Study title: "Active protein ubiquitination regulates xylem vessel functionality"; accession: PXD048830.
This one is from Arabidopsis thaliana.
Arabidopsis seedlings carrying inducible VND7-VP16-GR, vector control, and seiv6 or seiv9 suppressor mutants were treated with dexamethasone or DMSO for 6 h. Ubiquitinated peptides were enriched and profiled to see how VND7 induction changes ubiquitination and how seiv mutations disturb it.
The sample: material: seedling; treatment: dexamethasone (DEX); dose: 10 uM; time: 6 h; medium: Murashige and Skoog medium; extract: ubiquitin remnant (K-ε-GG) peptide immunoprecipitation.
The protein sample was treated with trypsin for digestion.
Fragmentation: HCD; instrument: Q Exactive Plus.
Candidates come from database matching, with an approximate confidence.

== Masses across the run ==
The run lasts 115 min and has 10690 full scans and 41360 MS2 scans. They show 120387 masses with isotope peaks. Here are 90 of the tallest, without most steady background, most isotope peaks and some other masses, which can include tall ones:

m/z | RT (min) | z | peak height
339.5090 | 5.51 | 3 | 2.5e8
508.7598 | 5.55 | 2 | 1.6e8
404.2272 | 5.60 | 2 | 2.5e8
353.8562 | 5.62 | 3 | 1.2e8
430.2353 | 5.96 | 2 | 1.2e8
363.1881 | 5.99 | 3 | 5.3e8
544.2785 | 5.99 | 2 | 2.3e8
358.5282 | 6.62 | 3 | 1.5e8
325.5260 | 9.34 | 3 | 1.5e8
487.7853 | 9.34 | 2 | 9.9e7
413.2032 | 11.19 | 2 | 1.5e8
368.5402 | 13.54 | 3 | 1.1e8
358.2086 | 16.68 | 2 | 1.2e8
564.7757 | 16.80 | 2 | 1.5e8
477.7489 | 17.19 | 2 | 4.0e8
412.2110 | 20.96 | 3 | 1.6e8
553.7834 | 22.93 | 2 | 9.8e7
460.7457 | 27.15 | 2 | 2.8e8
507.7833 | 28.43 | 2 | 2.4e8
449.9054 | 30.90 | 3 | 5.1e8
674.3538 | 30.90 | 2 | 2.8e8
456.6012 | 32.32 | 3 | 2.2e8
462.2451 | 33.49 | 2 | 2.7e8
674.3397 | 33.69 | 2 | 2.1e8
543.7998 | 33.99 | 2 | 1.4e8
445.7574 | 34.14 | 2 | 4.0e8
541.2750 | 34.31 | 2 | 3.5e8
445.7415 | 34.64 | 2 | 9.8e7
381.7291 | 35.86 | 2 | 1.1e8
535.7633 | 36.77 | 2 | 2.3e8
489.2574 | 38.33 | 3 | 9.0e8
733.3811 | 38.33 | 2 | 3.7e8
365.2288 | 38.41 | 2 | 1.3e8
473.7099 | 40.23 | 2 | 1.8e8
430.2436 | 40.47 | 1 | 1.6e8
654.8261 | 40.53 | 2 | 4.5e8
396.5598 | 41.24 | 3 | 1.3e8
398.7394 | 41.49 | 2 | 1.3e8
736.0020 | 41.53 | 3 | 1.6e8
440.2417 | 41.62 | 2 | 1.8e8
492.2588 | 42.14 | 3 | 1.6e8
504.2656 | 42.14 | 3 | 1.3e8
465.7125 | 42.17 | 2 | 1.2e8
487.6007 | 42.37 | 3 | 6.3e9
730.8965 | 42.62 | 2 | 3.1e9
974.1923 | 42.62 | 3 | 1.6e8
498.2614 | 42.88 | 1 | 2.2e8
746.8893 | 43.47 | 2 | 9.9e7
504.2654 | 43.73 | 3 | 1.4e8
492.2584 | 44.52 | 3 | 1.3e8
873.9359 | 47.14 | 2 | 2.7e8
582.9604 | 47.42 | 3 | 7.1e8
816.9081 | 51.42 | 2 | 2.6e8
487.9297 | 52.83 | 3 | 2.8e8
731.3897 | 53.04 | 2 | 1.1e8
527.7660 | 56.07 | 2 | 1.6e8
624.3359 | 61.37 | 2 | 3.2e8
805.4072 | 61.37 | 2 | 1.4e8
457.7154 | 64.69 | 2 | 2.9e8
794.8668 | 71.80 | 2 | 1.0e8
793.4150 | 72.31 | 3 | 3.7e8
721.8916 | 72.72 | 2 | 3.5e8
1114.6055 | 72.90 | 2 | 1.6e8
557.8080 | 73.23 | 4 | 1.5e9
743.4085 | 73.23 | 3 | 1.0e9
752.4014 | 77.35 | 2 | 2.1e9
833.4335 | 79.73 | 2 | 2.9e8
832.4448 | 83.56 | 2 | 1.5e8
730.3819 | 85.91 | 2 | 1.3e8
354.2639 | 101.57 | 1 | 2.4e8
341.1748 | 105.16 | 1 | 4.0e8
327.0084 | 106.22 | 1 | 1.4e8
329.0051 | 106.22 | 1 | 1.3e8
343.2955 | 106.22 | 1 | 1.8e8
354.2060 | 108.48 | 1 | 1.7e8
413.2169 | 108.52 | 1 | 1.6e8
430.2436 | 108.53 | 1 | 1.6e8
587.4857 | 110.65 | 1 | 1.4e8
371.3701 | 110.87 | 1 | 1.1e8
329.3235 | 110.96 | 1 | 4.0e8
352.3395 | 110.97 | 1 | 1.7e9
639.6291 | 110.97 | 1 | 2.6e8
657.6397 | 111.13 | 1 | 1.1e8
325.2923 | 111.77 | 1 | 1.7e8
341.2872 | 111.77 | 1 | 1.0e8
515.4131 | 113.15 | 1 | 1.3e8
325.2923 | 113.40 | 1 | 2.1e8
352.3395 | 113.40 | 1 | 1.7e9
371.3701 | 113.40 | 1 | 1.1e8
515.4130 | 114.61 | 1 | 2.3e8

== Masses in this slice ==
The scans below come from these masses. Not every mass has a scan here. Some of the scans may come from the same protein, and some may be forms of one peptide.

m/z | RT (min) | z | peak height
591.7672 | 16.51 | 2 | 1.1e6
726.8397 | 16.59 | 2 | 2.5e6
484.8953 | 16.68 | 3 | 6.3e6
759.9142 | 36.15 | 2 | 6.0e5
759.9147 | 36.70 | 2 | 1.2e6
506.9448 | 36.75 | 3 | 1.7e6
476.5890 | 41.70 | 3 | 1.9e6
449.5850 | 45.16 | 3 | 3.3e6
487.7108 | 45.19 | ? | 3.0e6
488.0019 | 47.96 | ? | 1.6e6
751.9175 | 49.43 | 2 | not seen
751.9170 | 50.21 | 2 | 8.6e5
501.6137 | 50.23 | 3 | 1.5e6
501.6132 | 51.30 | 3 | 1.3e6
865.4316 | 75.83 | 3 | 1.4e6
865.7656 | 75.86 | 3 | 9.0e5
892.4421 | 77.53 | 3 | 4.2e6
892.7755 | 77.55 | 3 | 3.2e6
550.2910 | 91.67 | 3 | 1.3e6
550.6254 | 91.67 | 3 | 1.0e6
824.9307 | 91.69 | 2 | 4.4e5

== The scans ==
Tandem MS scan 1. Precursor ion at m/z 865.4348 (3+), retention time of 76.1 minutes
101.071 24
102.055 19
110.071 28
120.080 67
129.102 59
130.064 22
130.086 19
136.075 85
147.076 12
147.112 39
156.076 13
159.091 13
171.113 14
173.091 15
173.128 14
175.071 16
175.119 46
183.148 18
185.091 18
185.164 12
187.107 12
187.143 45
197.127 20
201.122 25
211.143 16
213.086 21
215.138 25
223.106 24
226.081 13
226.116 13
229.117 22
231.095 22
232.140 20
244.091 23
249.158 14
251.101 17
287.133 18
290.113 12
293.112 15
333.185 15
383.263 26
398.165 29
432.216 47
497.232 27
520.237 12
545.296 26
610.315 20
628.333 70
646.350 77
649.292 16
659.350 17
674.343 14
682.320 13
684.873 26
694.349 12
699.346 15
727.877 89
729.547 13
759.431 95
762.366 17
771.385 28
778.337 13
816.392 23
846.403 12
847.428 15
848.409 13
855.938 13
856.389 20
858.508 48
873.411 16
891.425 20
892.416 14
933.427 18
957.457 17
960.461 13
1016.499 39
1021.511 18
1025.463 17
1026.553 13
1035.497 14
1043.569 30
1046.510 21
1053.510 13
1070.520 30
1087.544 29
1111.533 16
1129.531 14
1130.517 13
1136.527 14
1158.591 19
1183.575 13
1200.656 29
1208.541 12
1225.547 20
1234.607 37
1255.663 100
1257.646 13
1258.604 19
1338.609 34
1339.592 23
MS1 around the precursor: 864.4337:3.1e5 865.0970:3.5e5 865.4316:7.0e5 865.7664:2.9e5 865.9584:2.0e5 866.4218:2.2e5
Ion assignments: 175.119 (y1), 432.216 (y4), 545.296 (y5), 646.350 (y6), 759.431 (y7), 858.508 (y8), 1043.569 (y10), 1158.591 (y11), 1255.663 (y12), 628.333 (y12^2), 684.873 (y13^2), 175.071 (b2), 933.427 (b8), 1225.547 (b10), 1338.609 (b11), 287.133 (y2-NH3), 1026.553 (y10-NH3), 244.091 (b3-H2O), 147.076 (a2), 398.165 (int(PDGQ)), 497.232 (int(PDGQV)), 520.237 (int(NYEL)), 610.315 (int(PDGQVI)), 649.292 (int(EK(+114.04)NY)), 101.071 (immonium Q), 102.055 (immonium E), 136.075 (immonium Y)
Putative peptide: SSSSVEK(+114.04)NYELPDGQVITIGAER as its M+1 isotope (very strong)
Protein: Actin-7 (ACT7, P53492)

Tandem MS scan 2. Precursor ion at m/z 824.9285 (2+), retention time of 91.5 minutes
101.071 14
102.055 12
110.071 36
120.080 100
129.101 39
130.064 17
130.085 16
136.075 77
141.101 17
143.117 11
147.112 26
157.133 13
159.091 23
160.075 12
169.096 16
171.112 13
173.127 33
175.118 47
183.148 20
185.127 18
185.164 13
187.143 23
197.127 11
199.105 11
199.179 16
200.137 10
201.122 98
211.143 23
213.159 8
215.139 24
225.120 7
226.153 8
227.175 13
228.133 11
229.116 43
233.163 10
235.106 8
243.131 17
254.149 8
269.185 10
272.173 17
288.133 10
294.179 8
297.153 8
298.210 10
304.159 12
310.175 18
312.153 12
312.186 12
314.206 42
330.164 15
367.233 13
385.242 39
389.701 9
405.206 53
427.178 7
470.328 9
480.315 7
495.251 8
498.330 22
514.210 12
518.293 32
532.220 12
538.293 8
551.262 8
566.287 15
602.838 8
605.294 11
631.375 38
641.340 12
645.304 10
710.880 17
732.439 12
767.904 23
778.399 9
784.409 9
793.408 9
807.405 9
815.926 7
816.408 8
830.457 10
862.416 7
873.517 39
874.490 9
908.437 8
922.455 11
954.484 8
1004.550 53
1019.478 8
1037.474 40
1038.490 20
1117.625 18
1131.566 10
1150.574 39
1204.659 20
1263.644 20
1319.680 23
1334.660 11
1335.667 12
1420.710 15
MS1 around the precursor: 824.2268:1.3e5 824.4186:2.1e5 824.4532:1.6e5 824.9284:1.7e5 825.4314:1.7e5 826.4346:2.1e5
Ion assignments: 175.118 (y1), 304.159 (y2), 405.206 (y3), 518.293 (y4), 631.375 (y5), 873.517 (y6), 1004.550 (y7), 1117.625 (y8), 1204.659 (y9), 602.838 (y9^2), 1319.680 (y10), 1420.710 (y11), 710.880 (y11^2), 229.116 (b2), 330.164 (b3), 532.220 (b5), 645.304 (b6), 1131.566 (b9), 566.287 (b9^2), 312.153 (b3-H2O), 427.178 (b4-H2O), 514.210 (b5-H2O), 201.122 (a2), 815.926 (precursor-H2O^2), 816.408 (precursor-NH3^2), 102.055 (immonium E)
Putative peptide: DLTDSLMK(+114.04)ILTER (very strong)
Protein: Actin-7 (ACT7, P53492)

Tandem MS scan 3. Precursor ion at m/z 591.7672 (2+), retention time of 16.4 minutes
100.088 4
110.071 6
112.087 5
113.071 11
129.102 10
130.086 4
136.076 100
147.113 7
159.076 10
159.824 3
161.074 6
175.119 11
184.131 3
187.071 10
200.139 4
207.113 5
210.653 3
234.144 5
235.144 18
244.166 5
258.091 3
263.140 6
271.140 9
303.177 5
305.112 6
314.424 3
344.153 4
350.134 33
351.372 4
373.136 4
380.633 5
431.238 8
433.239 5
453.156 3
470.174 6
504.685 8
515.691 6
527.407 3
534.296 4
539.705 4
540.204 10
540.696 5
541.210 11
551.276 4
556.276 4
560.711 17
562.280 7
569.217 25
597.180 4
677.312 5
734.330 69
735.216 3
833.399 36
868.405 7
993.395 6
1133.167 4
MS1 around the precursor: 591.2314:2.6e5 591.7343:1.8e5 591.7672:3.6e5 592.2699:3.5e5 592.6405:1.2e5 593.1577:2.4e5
Ion assignments: 147.113 (y1), 234.144 (y2), 433.239 (y4), 562.280 (y5), 677.312 (y6), 734.330 (y7), 833.399 (y8), 187.071 (b2), 350.134 (b3), 129.102 (y1-H2O), 130.086 (y1-NH3), 159.076 (a2), 235.144 (int(YV-CO)), 263.140 (int(YV)), 373.136 (int(GDEA)), 136.076 (immonium Y)
Putative peptide: DAYVGDEAQSK (very strong)
Protein: Actin-7 (ACT7, P53492) (or a close relative)

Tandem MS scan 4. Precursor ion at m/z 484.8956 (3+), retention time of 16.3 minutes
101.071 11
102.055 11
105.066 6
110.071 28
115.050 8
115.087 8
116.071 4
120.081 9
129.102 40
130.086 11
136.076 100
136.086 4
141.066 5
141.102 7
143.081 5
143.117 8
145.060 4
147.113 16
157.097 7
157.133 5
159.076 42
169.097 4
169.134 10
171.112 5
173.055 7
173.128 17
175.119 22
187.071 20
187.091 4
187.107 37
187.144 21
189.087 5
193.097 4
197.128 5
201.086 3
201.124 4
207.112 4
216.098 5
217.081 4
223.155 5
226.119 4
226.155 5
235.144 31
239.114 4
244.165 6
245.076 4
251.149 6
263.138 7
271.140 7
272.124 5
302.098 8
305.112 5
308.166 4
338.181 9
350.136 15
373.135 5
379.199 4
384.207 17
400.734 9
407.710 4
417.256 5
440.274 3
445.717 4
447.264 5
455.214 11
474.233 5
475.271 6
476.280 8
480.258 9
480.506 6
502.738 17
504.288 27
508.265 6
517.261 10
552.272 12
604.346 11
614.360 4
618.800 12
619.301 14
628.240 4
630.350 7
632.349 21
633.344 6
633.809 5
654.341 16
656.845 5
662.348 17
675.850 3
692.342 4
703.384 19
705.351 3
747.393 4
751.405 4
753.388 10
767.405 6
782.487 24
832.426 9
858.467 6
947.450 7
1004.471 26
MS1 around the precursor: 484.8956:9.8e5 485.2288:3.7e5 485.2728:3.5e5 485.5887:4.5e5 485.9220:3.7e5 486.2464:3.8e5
Relative to scan 3, the neutral mass is about 270.15 Da heavier. Shared peaks include that scan's b2 and b3. Moved by the same mass: scan 3's y1 to 417.256 (y2 here), y2 to 504.288 (y3 here), y4 to 703.384 (y5 here), y5 to 832.426 (y6 here), y6 to 947.450 (y7 here).
Ion assignments: 175.119 (y1), 417.256 (y2), 504.288 (y3), 632.349 (y4), 703.384 (y5), 832.426 (y6), 947.450 (y7), 474.233 (y7^2), 1004.471 (y8), 502.738 (y8^2), 552.272 (y9^2), 633.809 (y10^2), 187.071 (b2), 350.136 (b3), 308.166 (y4-NH3^2), 407.710 (y6-H2O^2), 159.076 (a2), 272.124 (int(VGD)), 302.098 (int(GDE)), 373.135 (int(GDEA)), 101.071 (immonium Q), 102.055 (immonium E), 136.076 (immonium Y)
Putative peptide: DAYVGDEAQSK(+114.04)R (very strong)
Protein: Actin-7 (ACT7, P53492) (or a close relative)

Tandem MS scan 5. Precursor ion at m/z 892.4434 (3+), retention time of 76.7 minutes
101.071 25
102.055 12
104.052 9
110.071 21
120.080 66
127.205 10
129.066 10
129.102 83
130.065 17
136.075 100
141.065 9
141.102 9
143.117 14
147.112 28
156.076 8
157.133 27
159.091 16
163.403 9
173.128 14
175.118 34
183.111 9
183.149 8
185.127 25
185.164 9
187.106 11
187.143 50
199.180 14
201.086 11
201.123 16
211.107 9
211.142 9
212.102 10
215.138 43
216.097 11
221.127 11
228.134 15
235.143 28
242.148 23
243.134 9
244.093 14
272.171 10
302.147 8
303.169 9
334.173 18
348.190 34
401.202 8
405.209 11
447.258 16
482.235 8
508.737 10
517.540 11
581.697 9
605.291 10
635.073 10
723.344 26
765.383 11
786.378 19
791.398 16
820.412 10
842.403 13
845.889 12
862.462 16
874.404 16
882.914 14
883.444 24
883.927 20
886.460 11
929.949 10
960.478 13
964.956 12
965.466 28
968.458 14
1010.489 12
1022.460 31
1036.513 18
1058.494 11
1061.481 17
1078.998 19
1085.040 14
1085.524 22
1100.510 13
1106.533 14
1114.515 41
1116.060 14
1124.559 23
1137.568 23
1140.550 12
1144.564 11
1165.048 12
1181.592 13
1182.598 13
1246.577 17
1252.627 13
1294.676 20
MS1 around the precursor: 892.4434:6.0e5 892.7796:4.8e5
Ion assignments: 147.112 (y1), 723.344 (y7), 965.466 (y8), 1036.513 (y9), 1137.568 (y10), 964.956 (y16^2), 1022.460 (y17^2), 1078.998 (y18^2), 1114.515 (y19^2), 185.127 (b2), 348.190 (b3), 447.258 (b4), 129.102 (y1-H2O), 130.065 (y2-NH3^2), 874.404 (y15-H2O^2), 157.133 (a2), 334.173 (int(AYV)), 405.209 (int(AYVA)), 101.071 (immonium Q), 102.055 (immonium E), 136.075 (immonium Y)
Putative peptide: LAYVALDYEQELETAK(+114.04)SSSSVEK as its M+1 isotope (strong)
Protein: Actin-7 (ACT7, P53492)

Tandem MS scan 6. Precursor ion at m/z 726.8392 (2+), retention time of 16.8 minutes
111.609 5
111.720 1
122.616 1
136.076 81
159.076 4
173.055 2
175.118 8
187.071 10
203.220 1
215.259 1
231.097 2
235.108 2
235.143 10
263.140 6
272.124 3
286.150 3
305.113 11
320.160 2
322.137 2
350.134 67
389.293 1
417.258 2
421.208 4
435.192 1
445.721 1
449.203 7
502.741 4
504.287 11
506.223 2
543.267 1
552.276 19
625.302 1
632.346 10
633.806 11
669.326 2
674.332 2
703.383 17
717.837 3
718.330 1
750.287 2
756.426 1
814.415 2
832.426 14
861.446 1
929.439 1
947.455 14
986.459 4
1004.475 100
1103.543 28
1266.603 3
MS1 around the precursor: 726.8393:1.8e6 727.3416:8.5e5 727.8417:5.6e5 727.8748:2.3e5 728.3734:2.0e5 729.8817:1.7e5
Same neutral mass as scan 4, at another charge. Shared peaks include that scan's y4, y5, y6, y7, y8, y8^2, y9^2 and y10^2.
Ion assignments: 175.118 (y1), 417.258 (y2), 504.287 (y3), 632.346 (y4), 703.383 (y5), 832.426 (y6), 947.455 (y7), 1004.475 (y8), 502.741 (y8^2), 1103.543 (y9), 552.276 (y9^2), 1266.603 (y10), 633.806 (y10^2), 669.326 (y11^2), 187.071 (b2), 350.134 (b3), 449.203 (b4), 506.223 (b5), 750.287 (b7), 814.415 (y6-H2O), 929.439 (y7-H2O), 986.459 (y8-H2O), 543.267 (y9-H2O^2), 159.076 (a2), 322.137 (a3), 421.208 (a4), 717.837 (precursor-H2O^2), 718.330 (precursor-NH3^2), 173.055 (int(GD)), 235.108 (int(AY)), 235.143 (int(YV-CO)), 263.140 (int(YV)), 272.124 (int(VGD)), 320.160 (int(YVG)), 136.076 (immonium Y)
Putative peptide: DAYVGDEAQSK(+114.04)R (very strong)
Protein: Actin-7 (ACT7, P53492) (or a close relative)

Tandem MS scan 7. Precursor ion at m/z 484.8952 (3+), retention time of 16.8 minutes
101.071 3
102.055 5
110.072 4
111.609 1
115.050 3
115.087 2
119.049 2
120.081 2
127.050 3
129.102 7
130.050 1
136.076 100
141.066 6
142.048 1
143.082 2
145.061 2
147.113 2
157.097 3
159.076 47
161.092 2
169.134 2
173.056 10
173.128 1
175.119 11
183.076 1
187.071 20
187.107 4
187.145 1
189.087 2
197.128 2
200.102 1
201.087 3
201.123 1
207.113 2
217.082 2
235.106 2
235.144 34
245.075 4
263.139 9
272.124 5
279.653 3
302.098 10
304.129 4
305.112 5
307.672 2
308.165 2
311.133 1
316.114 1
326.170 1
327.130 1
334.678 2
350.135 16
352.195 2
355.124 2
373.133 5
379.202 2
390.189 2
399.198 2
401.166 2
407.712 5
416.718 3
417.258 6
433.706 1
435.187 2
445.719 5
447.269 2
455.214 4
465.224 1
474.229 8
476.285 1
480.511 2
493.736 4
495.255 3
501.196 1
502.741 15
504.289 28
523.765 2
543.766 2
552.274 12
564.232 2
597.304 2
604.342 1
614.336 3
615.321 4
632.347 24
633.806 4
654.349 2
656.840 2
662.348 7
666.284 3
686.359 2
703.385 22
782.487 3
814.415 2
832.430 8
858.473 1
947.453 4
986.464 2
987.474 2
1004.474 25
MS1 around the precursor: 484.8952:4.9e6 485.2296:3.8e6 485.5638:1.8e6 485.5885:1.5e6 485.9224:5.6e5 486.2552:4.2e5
Same neutral mass as scan 6, at another charge and at about the same time. Recurring here: scan 6's y4, y5, y6, y7, y8, y8^2, y9^2 and y10^2.
Ion assignments: 175.119 (y1), 417.258 (y2), 504.289 (y3), 632.347 (y4), 703.385 (y5), 352.195 (y5^2), 832.430 (y6), 416.718 (y6^2), 947.453 (y7), 474.229 (y7^2), 1004.474 (y8), 502.741 (y8^2), 552.274 (y9^2), 633.806 (y10^2), 187.071 (b2), 350.135 (b3), 614.336 (y4-H2O), 615.321 (y4-NH3), 307.672 (y4-H2O^2), 308.165 (y4-NH3^2), 686.359 (y5-NH3), 814.415 (y6-H2O), 407.712 (y6-H2O^2), 465.224 (y7-H2O^2), 986.464 (y8-H2O), 493.736 (y8-H2O^2), 543.766 (y9-NH3^2), 159.076 (a2), 129.102 (int(VG-CO)), 145.061 (int(GD-CO)), 157.097 (int(VG)), 173.056 (int(GD)), 183.076 (int(EA-H2O)), 200.102 (int(AQ)), 201.087 (int(EA)), 207.113 (int(AY-CO)), 217.082 (int(DE-CO)), 235.106 (int(AY)), 235.144 (int(YV-CO)), 245.075 (int(DE)), 263.139 (int(YV)), 272.124 (int(VGD)), 302.098 (int(GDE)), 316.114 (int(DEA)), 373.133 (int(GDEA)), 401.166 (int(VGDE)), 435.187 (int(YVGD)), 101.071 (immonium Q), 102.055 (immonium E), 136.076 (immonium Y)
Putative peptide: DAYVGDEAQSK(+114.04)R (very strong)
Protein: Actin-7 (ACT7, P53492) (or a close relative)

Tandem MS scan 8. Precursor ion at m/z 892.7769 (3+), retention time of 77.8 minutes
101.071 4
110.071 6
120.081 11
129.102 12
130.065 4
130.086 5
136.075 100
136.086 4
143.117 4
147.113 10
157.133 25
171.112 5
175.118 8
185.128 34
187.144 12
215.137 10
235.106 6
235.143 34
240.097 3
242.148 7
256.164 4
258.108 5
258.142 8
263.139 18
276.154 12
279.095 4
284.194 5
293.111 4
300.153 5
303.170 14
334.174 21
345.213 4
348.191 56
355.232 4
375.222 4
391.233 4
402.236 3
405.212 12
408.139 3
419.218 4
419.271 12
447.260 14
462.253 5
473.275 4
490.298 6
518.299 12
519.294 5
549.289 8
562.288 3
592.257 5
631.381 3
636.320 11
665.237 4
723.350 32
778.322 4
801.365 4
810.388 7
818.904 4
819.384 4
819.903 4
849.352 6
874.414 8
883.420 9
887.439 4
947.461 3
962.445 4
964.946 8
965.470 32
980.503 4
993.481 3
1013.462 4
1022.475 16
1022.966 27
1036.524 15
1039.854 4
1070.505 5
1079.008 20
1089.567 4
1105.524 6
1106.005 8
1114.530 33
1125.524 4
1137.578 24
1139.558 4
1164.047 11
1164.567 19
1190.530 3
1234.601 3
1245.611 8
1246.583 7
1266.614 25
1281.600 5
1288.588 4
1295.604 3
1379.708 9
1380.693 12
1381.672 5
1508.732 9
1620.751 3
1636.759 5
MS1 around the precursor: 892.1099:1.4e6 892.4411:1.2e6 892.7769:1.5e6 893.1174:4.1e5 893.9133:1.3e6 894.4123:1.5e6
Ion assignments: 147.113 (y1), 276.154 (y2), 375.222 (y3), 462.253 (y4), 549.289 (y5), 636.320 (y6), 723.350 (y7), 1036.524 (y9), 1137.578 (y10), 1266.614 (y11), 1379.708 (y12), 1508.732 (y13), 818.904 (y14^2), 883.420 (y15^2), 964.946 (y16^2), 1022.475 (y17^2), 1079.008 (y18^2), 1114.530 (y19^2), 1164.047 (y20^2), 1245.611 (y21^2), 185.128 (b2), 348.191 (b3), 447.260 (b4), 518.299 (b5), 631.381 (b6), 1295.604 (b11), 129.102 (y1-H2O), 130.086 (y1-NH3), 258.142 (y2-H2O), 947.461 (y8-H2O), 810.388 (y14-NH3^2), 874.414 (y15-H2O^2), 1013.462 (y17-H2O^2), 1070.505 (y18-NH3^2), 1105.524 (y19-H2O^2), 1106.005 (y19-NH3^2), 1620.751 (b14-H2O), 157.133 (a2), 490.298 (a5), 143.117 (int(VA-CO)), 171.112 (int(VA)), 235.106 (int(AY)), 235.143 (int(YV-CO)), 240.097 (int(EQ-H2O)), 258.108 (int(EQ)), 263.139 (int(YV)), 279.095 (int(DY)), 284.194 (int(VAL)), 293.111 (int(YE)), 300.153 (int(ALD)), 334.174 (int(AYV)), 405.212 (int(AYVA)), 408.139 (int(DYE)), 101.071 (immonium Q), 136.075 (immonium Y)
Putative peptide: LAYVALDYEQELETAK(+114.04)SSSSVEK as its M+2 isotope (very strong)
Protein: Actin-7 (ACT7, P53492)

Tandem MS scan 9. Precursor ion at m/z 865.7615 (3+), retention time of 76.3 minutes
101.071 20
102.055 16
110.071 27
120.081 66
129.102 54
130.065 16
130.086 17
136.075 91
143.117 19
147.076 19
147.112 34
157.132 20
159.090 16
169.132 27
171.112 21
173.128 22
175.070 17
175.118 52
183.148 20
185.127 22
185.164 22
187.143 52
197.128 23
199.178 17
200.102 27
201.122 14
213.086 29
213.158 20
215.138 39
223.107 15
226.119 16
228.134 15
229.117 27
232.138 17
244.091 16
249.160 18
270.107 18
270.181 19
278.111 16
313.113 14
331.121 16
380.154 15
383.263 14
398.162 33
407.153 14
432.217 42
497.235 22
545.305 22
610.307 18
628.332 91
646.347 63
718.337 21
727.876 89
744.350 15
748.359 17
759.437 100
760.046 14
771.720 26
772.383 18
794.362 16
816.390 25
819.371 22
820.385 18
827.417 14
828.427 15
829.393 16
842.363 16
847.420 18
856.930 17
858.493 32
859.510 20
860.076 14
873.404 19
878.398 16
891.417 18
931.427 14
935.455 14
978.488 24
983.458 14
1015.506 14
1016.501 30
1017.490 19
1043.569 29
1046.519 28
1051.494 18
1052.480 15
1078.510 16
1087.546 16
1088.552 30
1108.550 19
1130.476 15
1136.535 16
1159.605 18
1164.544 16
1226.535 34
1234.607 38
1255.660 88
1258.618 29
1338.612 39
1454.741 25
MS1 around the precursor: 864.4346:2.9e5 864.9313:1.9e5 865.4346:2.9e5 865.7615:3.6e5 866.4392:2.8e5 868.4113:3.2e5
Ion assignments: 175.118 (y1), 432.217 (y4), 545.305 (y5), 646.347 (y6), 759.437 (y7), 858.493 (y8), 1043.569 (y10), 1255.660 (y12), 628.332 (y12^2), 175.070 (b2), 819.371 (b7), 1338.612 (b11), 718.337 (b12^2), 244.091 (b3-H2O), 331.121 (b4-H2O), 1136.535 (b21-H2O^2), 147.076 (a2), 270.107 (int(PDG)), 398.162 (int(PDGQ)), 407.153 (int(NYE)), 497.235 (int(PDGQV)), 101.071 (immonium Q), 102.055 (immonium E), 136.075 (immonium Y)
Putative peptide: SSSSVEK(+114.04)NYELPDGQVITIGAER as its M+2 isotope (strong); SSSSVEK(+114.04)N(+0.98)YELPDGQVITIGAER as its M+1 isotope (very weak)
Deamidation and a 13C precursor both add about 1 Da.
Protein: Actin-7 (ACT7, P53492)

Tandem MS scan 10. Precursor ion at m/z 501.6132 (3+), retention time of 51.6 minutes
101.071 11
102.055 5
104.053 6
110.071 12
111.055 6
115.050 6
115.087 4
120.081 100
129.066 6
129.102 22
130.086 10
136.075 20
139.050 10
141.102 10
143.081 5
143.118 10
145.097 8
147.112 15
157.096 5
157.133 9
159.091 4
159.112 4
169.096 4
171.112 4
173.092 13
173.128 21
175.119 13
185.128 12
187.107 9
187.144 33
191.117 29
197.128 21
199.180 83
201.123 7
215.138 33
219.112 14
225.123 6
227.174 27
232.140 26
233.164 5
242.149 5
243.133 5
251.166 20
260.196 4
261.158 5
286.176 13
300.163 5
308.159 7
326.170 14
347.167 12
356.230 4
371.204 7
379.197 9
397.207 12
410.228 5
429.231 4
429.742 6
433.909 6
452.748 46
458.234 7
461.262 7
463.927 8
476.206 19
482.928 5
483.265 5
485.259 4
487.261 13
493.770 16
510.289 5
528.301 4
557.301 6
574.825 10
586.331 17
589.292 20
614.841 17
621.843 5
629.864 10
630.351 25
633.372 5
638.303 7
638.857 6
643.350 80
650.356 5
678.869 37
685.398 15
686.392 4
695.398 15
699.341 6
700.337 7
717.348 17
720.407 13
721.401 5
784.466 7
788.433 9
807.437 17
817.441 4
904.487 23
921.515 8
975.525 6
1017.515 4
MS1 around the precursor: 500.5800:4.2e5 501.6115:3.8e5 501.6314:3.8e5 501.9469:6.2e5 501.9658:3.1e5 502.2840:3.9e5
Ion assignments: 147.112 (y1), 260.196 (y2), 633.372 (y4), 720.407 (y5), 807.437 (y6), 904.487 (y7), 452.748 (y7^2), 975.525 (y8), 243.133 (b2), 528.301 (b5), 129.102 (y1-H2O), 130.086 (y1-NH3), 621.843 (y11-H2O^2), 225.123 (b2-H2O), 326.170 (b3-H2O), 397.207 (b4-H2O), 510.289 (b5-H2O), 102.055 (a1), 215.138 (a2), 286.176 (int(ITA)), 104.053 (immonium M)
Putative peptide: EITALAPSSMK(+114.04)IK (very strong)
Protein: Actin-7 (ACT7, P53492) (or a close relative)
Probably co-isolated: ILQAGVHVVVGTPGR [z=3] - 175.119 (y1), 227.174 (b2), 232.140 (y2), 487.261 (y5), 586.331 (y6), 685.398 (y7), 784.466 (y8)

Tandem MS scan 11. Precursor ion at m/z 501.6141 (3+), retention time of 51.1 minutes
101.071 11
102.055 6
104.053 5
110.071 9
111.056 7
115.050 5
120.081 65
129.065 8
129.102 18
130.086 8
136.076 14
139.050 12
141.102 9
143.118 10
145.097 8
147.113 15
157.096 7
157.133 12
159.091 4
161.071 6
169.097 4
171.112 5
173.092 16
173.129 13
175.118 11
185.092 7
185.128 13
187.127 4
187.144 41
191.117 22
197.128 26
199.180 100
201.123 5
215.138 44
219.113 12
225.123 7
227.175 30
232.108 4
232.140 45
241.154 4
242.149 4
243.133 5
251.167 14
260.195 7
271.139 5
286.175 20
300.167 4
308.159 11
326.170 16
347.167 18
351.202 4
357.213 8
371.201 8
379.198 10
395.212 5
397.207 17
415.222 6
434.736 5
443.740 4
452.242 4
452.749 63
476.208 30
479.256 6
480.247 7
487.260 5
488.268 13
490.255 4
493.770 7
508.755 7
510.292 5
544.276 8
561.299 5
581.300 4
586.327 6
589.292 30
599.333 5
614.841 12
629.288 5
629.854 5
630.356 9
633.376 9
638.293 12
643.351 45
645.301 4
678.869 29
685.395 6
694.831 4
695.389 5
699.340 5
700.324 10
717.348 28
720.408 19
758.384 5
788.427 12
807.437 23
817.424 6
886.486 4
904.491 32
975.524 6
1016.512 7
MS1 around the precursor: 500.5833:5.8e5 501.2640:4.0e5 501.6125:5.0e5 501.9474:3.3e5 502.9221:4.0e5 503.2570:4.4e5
Same precursor as scan 10. Shared peaks include scan 10's y1, y2, y4, y5, y6, y7, y7^2 and y8.
Ion assignments: 147.113 (y1), 260.195 (y2), 633.376 (y4), 720.408 (y5), 807.437 (y6), 904.491 (y7), 452.749 (y7^2), 975.524 (y8), 488.268 (y8^2), 243.133 (b2), 415.222 (b4), 599.333 (b6), 678.869 (b12^2), 129.102 (y1-H2O), 130.086 (y1-NH3), 395.212 (y6-H2O^2), 886.486 (y7-H2O), 443.740 (y7-H2O^2), 225.123 (b2-H2O), 326.170 (b3-H2O), 397.207 (b4-H2O), 510.292 (b5-H2O), 102.055 (a1), 215.138 (a2), 286.175 (int(ITA)), 357.213 (int(TALA)), 645.301 (int(PSSMK(+114.04))), 758.384 (int(PSSMK(+114.04)I)), 104.053 (immonium M)
Putative peptide: EITALAPSSMK(+114.04)IK (very strong)
Protein: Actin-7 (ACT7, P53492) (or a close relative)

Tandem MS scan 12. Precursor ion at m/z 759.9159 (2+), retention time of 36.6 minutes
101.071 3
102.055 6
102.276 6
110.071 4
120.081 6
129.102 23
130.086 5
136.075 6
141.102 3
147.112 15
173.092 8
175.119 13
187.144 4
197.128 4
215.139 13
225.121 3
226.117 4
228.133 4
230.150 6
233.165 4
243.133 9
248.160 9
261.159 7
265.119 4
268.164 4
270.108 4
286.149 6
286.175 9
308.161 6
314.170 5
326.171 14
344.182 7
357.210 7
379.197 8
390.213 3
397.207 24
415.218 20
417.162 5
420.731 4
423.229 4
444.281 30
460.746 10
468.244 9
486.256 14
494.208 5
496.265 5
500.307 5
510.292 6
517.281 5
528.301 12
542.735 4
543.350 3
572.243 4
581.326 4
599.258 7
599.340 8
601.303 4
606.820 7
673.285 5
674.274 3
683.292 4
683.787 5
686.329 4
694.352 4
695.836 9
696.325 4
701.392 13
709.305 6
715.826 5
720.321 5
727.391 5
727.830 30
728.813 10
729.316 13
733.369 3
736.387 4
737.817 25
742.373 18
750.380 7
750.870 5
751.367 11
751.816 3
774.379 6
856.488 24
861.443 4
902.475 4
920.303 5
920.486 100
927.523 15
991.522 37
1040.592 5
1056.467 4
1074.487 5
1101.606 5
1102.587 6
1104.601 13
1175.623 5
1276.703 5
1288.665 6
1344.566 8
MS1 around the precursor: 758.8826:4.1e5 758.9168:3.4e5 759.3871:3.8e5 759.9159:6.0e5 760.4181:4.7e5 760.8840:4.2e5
Against scan 11, the neutral mass is about 16.00 Da heavier. The peaks in common include scan 11's b2, b4, b6 and y1. Shifted by that mass, divided by the ion's charge: that scan's y7 to 920.486, y7^2 to 460.746, y8 to 991.522, y8^2 to 496.265.
Ion assignments: 147.112 (y1), 920.486 (y7), 460.746 (y7^2), 991.522 (y8), 496.265 (y8^2), 1104.601 (y9), 243.133 (b2), 344.182 (b3), 415.218 (b4), 528.301 (b5), 599.340 (b6), 129.102 (y1-H2O), 130.086 (y1-NH3), 856.488 (y7-CH4SO), 902.475 (y7-H2O), 927.523 (y8-CH4SO), 225.121 (b2-H2O), 326.171 (b3-H2O), 397.207 (b4-H2O), 510.292 (b5-H2O), 581.326 (b6-H2O), 102.055 (a1), 215.139 (a2), 500.307 (a5), 268.164 (int(ITA-H2O)), 286.175 (int(ITA)), 357.210 (int(TALA)), 774.379 (int(PSSM(+15.99)K(+114.04)I))
Putative peptide: EITALAPSSM(+15.99)K(+114.04)IK (very strong)
Protein: Actin-7 (ACT7, P53492) (or a close relative)

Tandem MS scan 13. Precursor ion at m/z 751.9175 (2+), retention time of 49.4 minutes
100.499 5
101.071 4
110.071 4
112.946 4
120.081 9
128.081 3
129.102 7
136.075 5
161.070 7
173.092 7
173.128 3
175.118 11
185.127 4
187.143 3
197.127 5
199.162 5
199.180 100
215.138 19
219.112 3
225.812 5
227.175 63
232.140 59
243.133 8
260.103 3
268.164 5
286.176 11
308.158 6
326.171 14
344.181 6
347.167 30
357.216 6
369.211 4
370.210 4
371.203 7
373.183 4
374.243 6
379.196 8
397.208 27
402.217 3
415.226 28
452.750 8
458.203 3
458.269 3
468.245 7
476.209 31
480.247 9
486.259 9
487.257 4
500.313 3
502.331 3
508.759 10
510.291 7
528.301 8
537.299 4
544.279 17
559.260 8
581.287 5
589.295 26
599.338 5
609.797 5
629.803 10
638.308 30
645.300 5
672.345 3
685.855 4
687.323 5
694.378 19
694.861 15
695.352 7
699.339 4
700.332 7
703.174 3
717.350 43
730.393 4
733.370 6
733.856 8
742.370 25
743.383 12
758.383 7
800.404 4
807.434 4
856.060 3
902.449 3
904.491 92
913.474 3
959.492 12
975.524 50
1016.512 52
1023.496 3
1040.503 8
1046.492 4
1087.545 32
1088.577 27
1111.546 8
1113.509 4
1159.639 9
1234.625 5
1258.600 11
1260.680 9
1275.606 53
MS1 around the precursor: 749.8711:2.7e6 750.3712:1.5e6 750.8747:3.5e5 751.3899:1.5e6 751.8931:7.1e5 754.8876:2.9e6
Same neutral mass as scan 11, at another charge, but 2 min earlier. The peaks in common include scan 11's b2, b6, y6, y7, y7^2 and y8.
Ion assignments: 502.331 (y3), 807.434 (y6), 904.491 (y7), 452.750 (y7^2), 975.524 (y8), 1159.639 (y10), 1260.680 (y11), 243.133 (b2), 344.181 (b3), 528.301 (b5), 599.338 (b6), 129.102 (y1-H2O), 326.171 (b3-H2O), 397.208 (b4-H2O), 510.291 (b5-H2O), 215.138 (a2), 268.164 (int(ITA-H2O)), 286.176 (int(ITA)), 369.211 (int(LAPS)), 645.300 (int(PSSMK(+114.04))), 758.383 (int(PSSMK(+114.04)I))
Putative peptide: EITALAPSSMK(+114.04)IK (moderate); EITALAPSSMKIK(+114.04) (very weak)
Positional isomers that this scan does not fully resolve.
Protein: Actin-7 (ACT7, P53492) (or a close relative)

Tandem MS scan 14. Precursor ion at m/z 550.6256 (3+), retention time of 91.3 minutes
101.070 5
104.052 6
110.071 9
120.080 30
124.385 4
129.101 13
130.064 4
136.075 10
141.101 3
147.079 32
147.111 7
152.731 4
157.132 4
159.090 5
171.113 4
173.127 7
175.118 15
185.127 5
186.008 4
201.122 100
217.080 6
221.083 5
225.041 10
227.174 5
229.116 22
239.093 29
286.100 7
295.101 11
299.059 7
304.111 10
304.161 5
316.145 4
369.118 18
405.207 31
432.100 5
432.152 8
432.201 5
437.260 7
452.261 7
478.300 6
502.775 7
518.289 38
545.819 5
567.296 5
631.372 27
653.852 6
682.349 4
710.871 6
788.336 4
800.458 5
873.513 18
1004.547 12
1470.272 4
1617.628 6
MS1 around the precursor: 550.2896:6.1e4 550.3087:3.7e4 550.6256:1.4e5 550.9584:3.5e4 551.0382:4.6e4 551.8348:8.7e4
Ion assignments: 175.118 (y1), 304.161 (y2), 405.207 (y3), 518.289 (y4), 631.372 (y5), 873.513 (y6), 437.260 (y6^2), 1004.547 (y7), 502.775 (y7^2), 710.871 (y11^2), 229.116 (b2), 201.122 (a2), 217.080 (int(TD)), 227.174 (int(IL)), 286.100 (int(TDS-H2O)), 304.111 (int(TDS)), 104.052 (immonium M)
Putative peptide: DLTDSLMK(+114.04)ILTER as its M+1 isotope (very strong)
Protein: Actin-7 (ACT7, P53492)

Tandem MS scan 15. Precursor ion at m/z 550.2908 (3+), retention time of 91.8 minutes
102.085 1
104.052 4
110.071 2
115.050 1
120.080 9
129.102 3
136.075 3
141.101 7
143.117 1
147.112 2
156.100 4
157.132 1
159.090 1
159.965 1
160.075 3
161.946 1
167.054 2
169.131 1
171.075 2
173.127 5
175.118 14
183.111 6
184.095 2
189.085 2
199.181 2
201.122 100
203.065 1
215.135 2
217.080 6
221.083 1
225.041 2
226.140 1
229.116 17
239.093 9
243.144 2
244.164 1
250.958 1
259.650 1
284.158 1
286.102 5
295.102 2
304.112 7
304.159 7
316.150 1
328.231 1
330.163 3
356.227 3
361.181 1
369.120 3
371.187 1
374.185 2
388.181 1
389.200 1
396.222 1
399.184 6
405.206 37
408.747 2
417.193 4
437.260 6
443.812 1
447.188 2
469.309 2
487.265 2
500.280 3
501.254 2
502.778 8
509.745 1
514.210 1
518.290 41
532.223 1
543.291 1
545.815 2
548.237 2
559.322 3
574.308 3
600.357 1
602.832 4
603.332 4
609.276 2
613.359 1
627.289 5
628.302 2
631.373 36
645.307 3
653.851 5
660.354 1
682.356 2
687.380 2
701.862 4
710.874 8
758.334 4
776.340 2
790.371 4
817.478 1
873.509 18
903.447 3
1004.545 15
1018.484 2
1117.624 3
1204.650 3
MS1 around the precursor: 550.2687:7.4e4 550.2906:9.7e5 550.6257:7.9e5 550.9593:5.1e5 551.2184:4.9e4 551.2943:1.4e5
Same neutral mass as scan 2, at another charge and at about the same time. The peaks in common include that scan's y4, y5, y6, y7, y8, y9, y9^2 and y11^2.
Ion assignments: 175.118 (y1), 304.159 (y2), 405.206 (y3), 518.290 (y4), 259.650 (y4^2), 631.373 (y5), 873.509 (y6), 437.260 (y6^2), 1004.545 (y7), 502.778 (y7^2), 1117.624 (y8), 559.322 (y8^2), 1204.650 (y9), 602.832 (y9^2), 660.354 (y10^2), 710.874 (y11^2), 229.116 (b2), 330.163 (b3), 532.223 (b5), 645.307 (b6), 776.340 (b7), 1018.484 (b8), 509.745 (b8^2), 388.181 (y3-NH3), 500.280 (y4-H2O), 501.254 (y4-NH3), 613.359 (y5-H2O), 701.862 (y11-H2O^2), 514.210 (b5-H2O), 627.289 (b6-H2O), 758.334 (b7-H2O), 201.122 (a2), 189.085 (int(TD-CO)), 203.065 (int(DS)), 215.135 (int(LT)), 217.080 (int(TD)), 286.102 (int(TDS-H2O)), 304.112 (int(TDS)), 316.150 (int(DSL)), 328.231 (int(K(+114.04)I-CO)), 356.227 (int(K(+114.04)I)), 374.185 (int(MK(+114.04))), 417.193 (int(LTDS)), 447.188 (int(DSLM)), 469.309 (int(K(+114.04)IL)), 487.265 (int(LMK(+114.04))), 104.052 (immonium M), 603.332 (y9^2 M+1)
Putative peptide: DLTDSLMK(+114.04)ILTER (very strong)
Protein: Actin-7 (ACT7, P53492)

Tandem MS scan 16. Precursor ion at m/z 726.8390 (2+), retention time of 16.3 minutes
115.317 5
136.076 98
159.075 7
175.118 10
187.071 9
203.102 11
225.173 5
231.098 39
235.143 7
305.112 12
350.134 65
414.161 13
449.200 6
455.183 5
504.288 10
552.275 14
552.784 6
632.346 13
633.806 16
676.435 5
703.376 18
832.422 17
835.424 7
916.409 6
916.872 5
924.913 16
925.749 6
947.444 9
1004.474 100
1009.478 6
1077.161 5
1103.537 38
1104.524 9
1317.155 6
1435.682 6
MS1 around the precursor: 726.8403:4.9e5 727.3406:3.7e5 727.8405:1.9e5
Same neutral mass as scan 7, in a different charge state and at about the same time. The peaks in common include scan 7's y3, y4, y5, y6, y7, y8, y9^2 and y10^2.
Ion assignments: 175.118 (y1), 504.288 (y3), 632.346 (y4), 703.376 (y5), 832.422 (y6), 947.444 (y7), 1004.474 (y8), 1103.537 (y9), 552.275 (y9^2), 633.806 (y10^2), 187.071 (b2), 350.134 (b3), 449.200 (b4), 159.075 (a2), 136.076 (immonium Y)
Putative peptide: DAYVGDEAQSK(+114.04)R (very strong)
Protein: Actin-7 (ACT7, P53492) (or a close relative)

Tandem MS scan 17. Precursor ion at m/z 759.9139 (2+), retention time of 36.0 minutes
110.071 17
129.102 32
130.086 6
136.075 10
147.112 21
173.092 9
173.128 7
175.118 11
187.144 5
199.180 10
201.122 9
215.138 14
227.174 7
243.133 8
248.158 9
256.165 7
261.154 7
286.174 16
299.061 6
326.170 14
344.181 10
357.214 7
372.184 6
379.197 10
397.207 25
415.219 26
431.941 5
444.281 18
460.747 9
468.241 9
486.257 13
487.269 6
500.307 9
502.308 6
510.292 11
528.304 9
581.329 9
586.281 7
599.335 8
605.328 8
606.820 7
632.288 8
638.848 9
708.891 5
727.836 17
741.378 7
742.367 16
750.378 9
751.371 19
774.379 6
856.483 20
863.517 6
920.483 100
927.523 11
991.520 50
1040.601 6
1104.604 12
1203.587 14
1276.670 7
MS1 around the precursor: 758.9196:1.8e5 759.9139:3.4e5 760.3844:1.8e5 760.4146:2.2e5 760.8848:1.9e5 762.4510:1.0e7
The same precursor as scan 12. The peaks in common include that scan's b4, b5, b6, y1, y7, y7^2, y8 and y9.
Ion assignments: 147.112 (y1), 920.483 (y7), 460.747 (y7^2), 991.520 (y8), 1104.604 (y9), 638.848 (y11^2), 243.133 (b2), 344.181 (b3), 415.219 (b4), 528.304 (b5), 599.335 (b6), 129.102 (y1-H2O), 130.086 (y1-NH3), 856.483 (y7-CH4SO), 927.523 (y8-CH4SO), 1040.601 (y9-CH4SO), 326.170 (b3-H2O), 397.207 (b4-H2O), 510.292 (b5-H2O), 581.329 (b6-H2O), 215.138 (a2), 500.307 (a5), 173.092 (int(TA)), 256.165 (int(ALA)), 286.174 (int(ITA)), 357.214 (int(TALA)), 774.379 (int(PSSM(+15.99)K(+114.04)I))
Putative peptide: EITALAPSSM(+15.99)K(+114.04)IK (very strong)
Protein: Actin-7 (ACT7, P53492) (or a close relative)

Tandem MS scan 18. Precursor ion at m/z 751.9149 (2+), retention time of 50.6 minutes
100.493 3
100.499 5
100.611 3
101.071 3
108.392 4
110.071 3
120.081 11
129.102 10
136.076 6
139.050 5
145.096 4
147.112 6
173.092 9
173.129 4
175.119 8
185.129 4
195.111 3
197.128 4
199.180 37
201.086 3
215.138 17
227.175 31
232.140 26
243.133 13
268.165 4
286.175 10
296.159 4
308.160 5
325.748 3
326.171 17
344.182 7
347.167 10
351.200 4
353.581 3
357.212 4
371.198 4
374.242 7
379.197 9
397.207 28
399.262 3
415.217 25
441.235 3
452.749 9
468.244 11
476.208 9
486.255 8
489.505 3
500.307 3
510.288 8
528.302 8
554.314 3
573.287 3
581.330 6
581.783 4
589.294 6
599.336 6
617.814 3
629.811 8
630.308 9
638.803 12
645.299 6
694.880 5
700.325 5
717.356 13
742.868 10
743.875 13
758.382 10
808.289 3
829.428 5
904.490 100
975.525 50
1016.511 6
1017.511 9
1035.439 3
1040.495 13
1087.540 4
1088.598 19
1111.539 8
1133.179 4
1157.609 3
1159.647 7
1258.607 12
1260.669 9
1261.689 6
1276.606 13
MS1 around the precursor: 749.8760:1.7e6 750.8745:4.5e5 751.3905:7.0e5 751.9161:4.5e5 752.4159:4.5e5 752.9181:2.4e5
Same neutral mass as scan 10, in a different charge state. The peaks in common include that scan's b2, b5, y1, y7, y7^2 and y8.
Ion assignments: 147.112 (y1), 904.490 (y7), 452.749 (y7^2), 975.525 (y8), 1159.647 (y10), 243.133 (b2), 344.182 (b3), 415.217 (b4), 528.302 (b5), 599.336 (b6), 129.102 (y1-H2O), 326.171 (b3-H2O), 397.207 (b4-H2O), 510.288 (b5-H2O), 581.330 (b6-H2O), 215.138 (a2), 500.307 (a5), 268.165 (int(ITA-H2O)), 286.175 (int(ITA)), 357.212 (int(TALA)), 399.262 (int(ITAL)), 645.299 (int(PSSMK(+114.04))), 758.382 (int(PSSMK(+114.04)I))
Putative peptide: EITALAPSSMK(+114.04)IK (strong); EITALAPSSMKIK(+114.04) (very weak)
Positional isomers that this scan does not fully resolve.
Protein: Actin-7 (ACT7, P53492) (or a close relative)

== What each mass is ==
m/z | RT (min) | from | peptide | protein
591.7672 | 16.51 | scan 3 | DAYVGDEAQSK | ACT7 (or a close relative)
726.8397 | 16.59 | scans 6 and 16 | DAYVGDEAQSK(+114.04)R | ACT7 (or a close relative)
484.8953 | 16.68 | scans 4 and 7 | DAYVGDEAQSK(+114.04)R | ACT7 (or a close relative)
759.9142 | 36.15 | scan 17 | EITALAPSSM(+15.99)K(+114.04)IK | ACT7 (or a close relative)
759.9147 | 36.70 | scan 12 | EITALAPSSM(+15.99)K(+114.04)IK | ACT7 (or a close relative)
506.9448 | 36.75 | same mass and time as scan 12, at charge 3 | EITALAPSSM(+15.99)K(+114.04)IK | ACT7 (or a close relative)
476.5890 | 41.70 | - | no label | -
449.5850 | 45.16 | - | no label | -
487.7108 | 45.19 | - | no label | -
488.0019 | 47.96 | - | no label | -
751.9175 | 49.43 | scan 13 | EITALAPSSMK(+114.04)IK (site uncertain) | ACT7 (or a close relative)
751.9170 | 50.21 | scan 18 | EITALAPSSMK(+114.04)IK (site uncertain) | ACT7 (or a close relative)
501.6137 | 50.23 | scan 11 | EITALAPSSMK(+114.04)IK | ACT7 (or a close relative)
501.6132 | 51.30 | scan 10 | EITALAPSSMK(+114.04)IK | ACT7 (or a close relative)
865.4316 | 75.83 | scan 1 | SSSSVEK(+114.04)NYELPDGQVITIGAER as its M+1 isotope | ACT7
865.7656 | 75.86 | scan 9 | SSSSVEK(+114.04)NYELPDGQVITIGAER as its M+2 isotope | ACT7
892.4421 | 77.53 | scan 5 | LAYVALDYEQELETAK(+114.04)SSSSVEK as its M+1 isotope | ACT7
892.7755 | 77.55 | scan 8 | LAYVALDYEQELETAK(+114.04)SSSSVEK as its M+2 isotope | ACT7
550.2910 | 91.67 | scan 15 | DLTDSLMK(+114.04)ILTER | ACT7
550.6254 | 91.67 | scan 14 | DLTDSLMK(+114.04)ILTER as its M+1 isotope | ACT7
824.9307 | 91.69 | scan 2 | DLTDSLMK(+114.04)ILTER | ACT7

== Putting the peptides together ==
- Scans 1, 2, 3, 4, 5, 6, 7, 8, 9, 10, 11, 12, 13, 14, 15, 16, 17 and 18: 6 peptides of Actin-7 (ACT7, P53492). These scans cover residues 53-64, 186-198, 218-256 and 318-330 of its 377 residues. 3 of the peptides could also come from a close relative.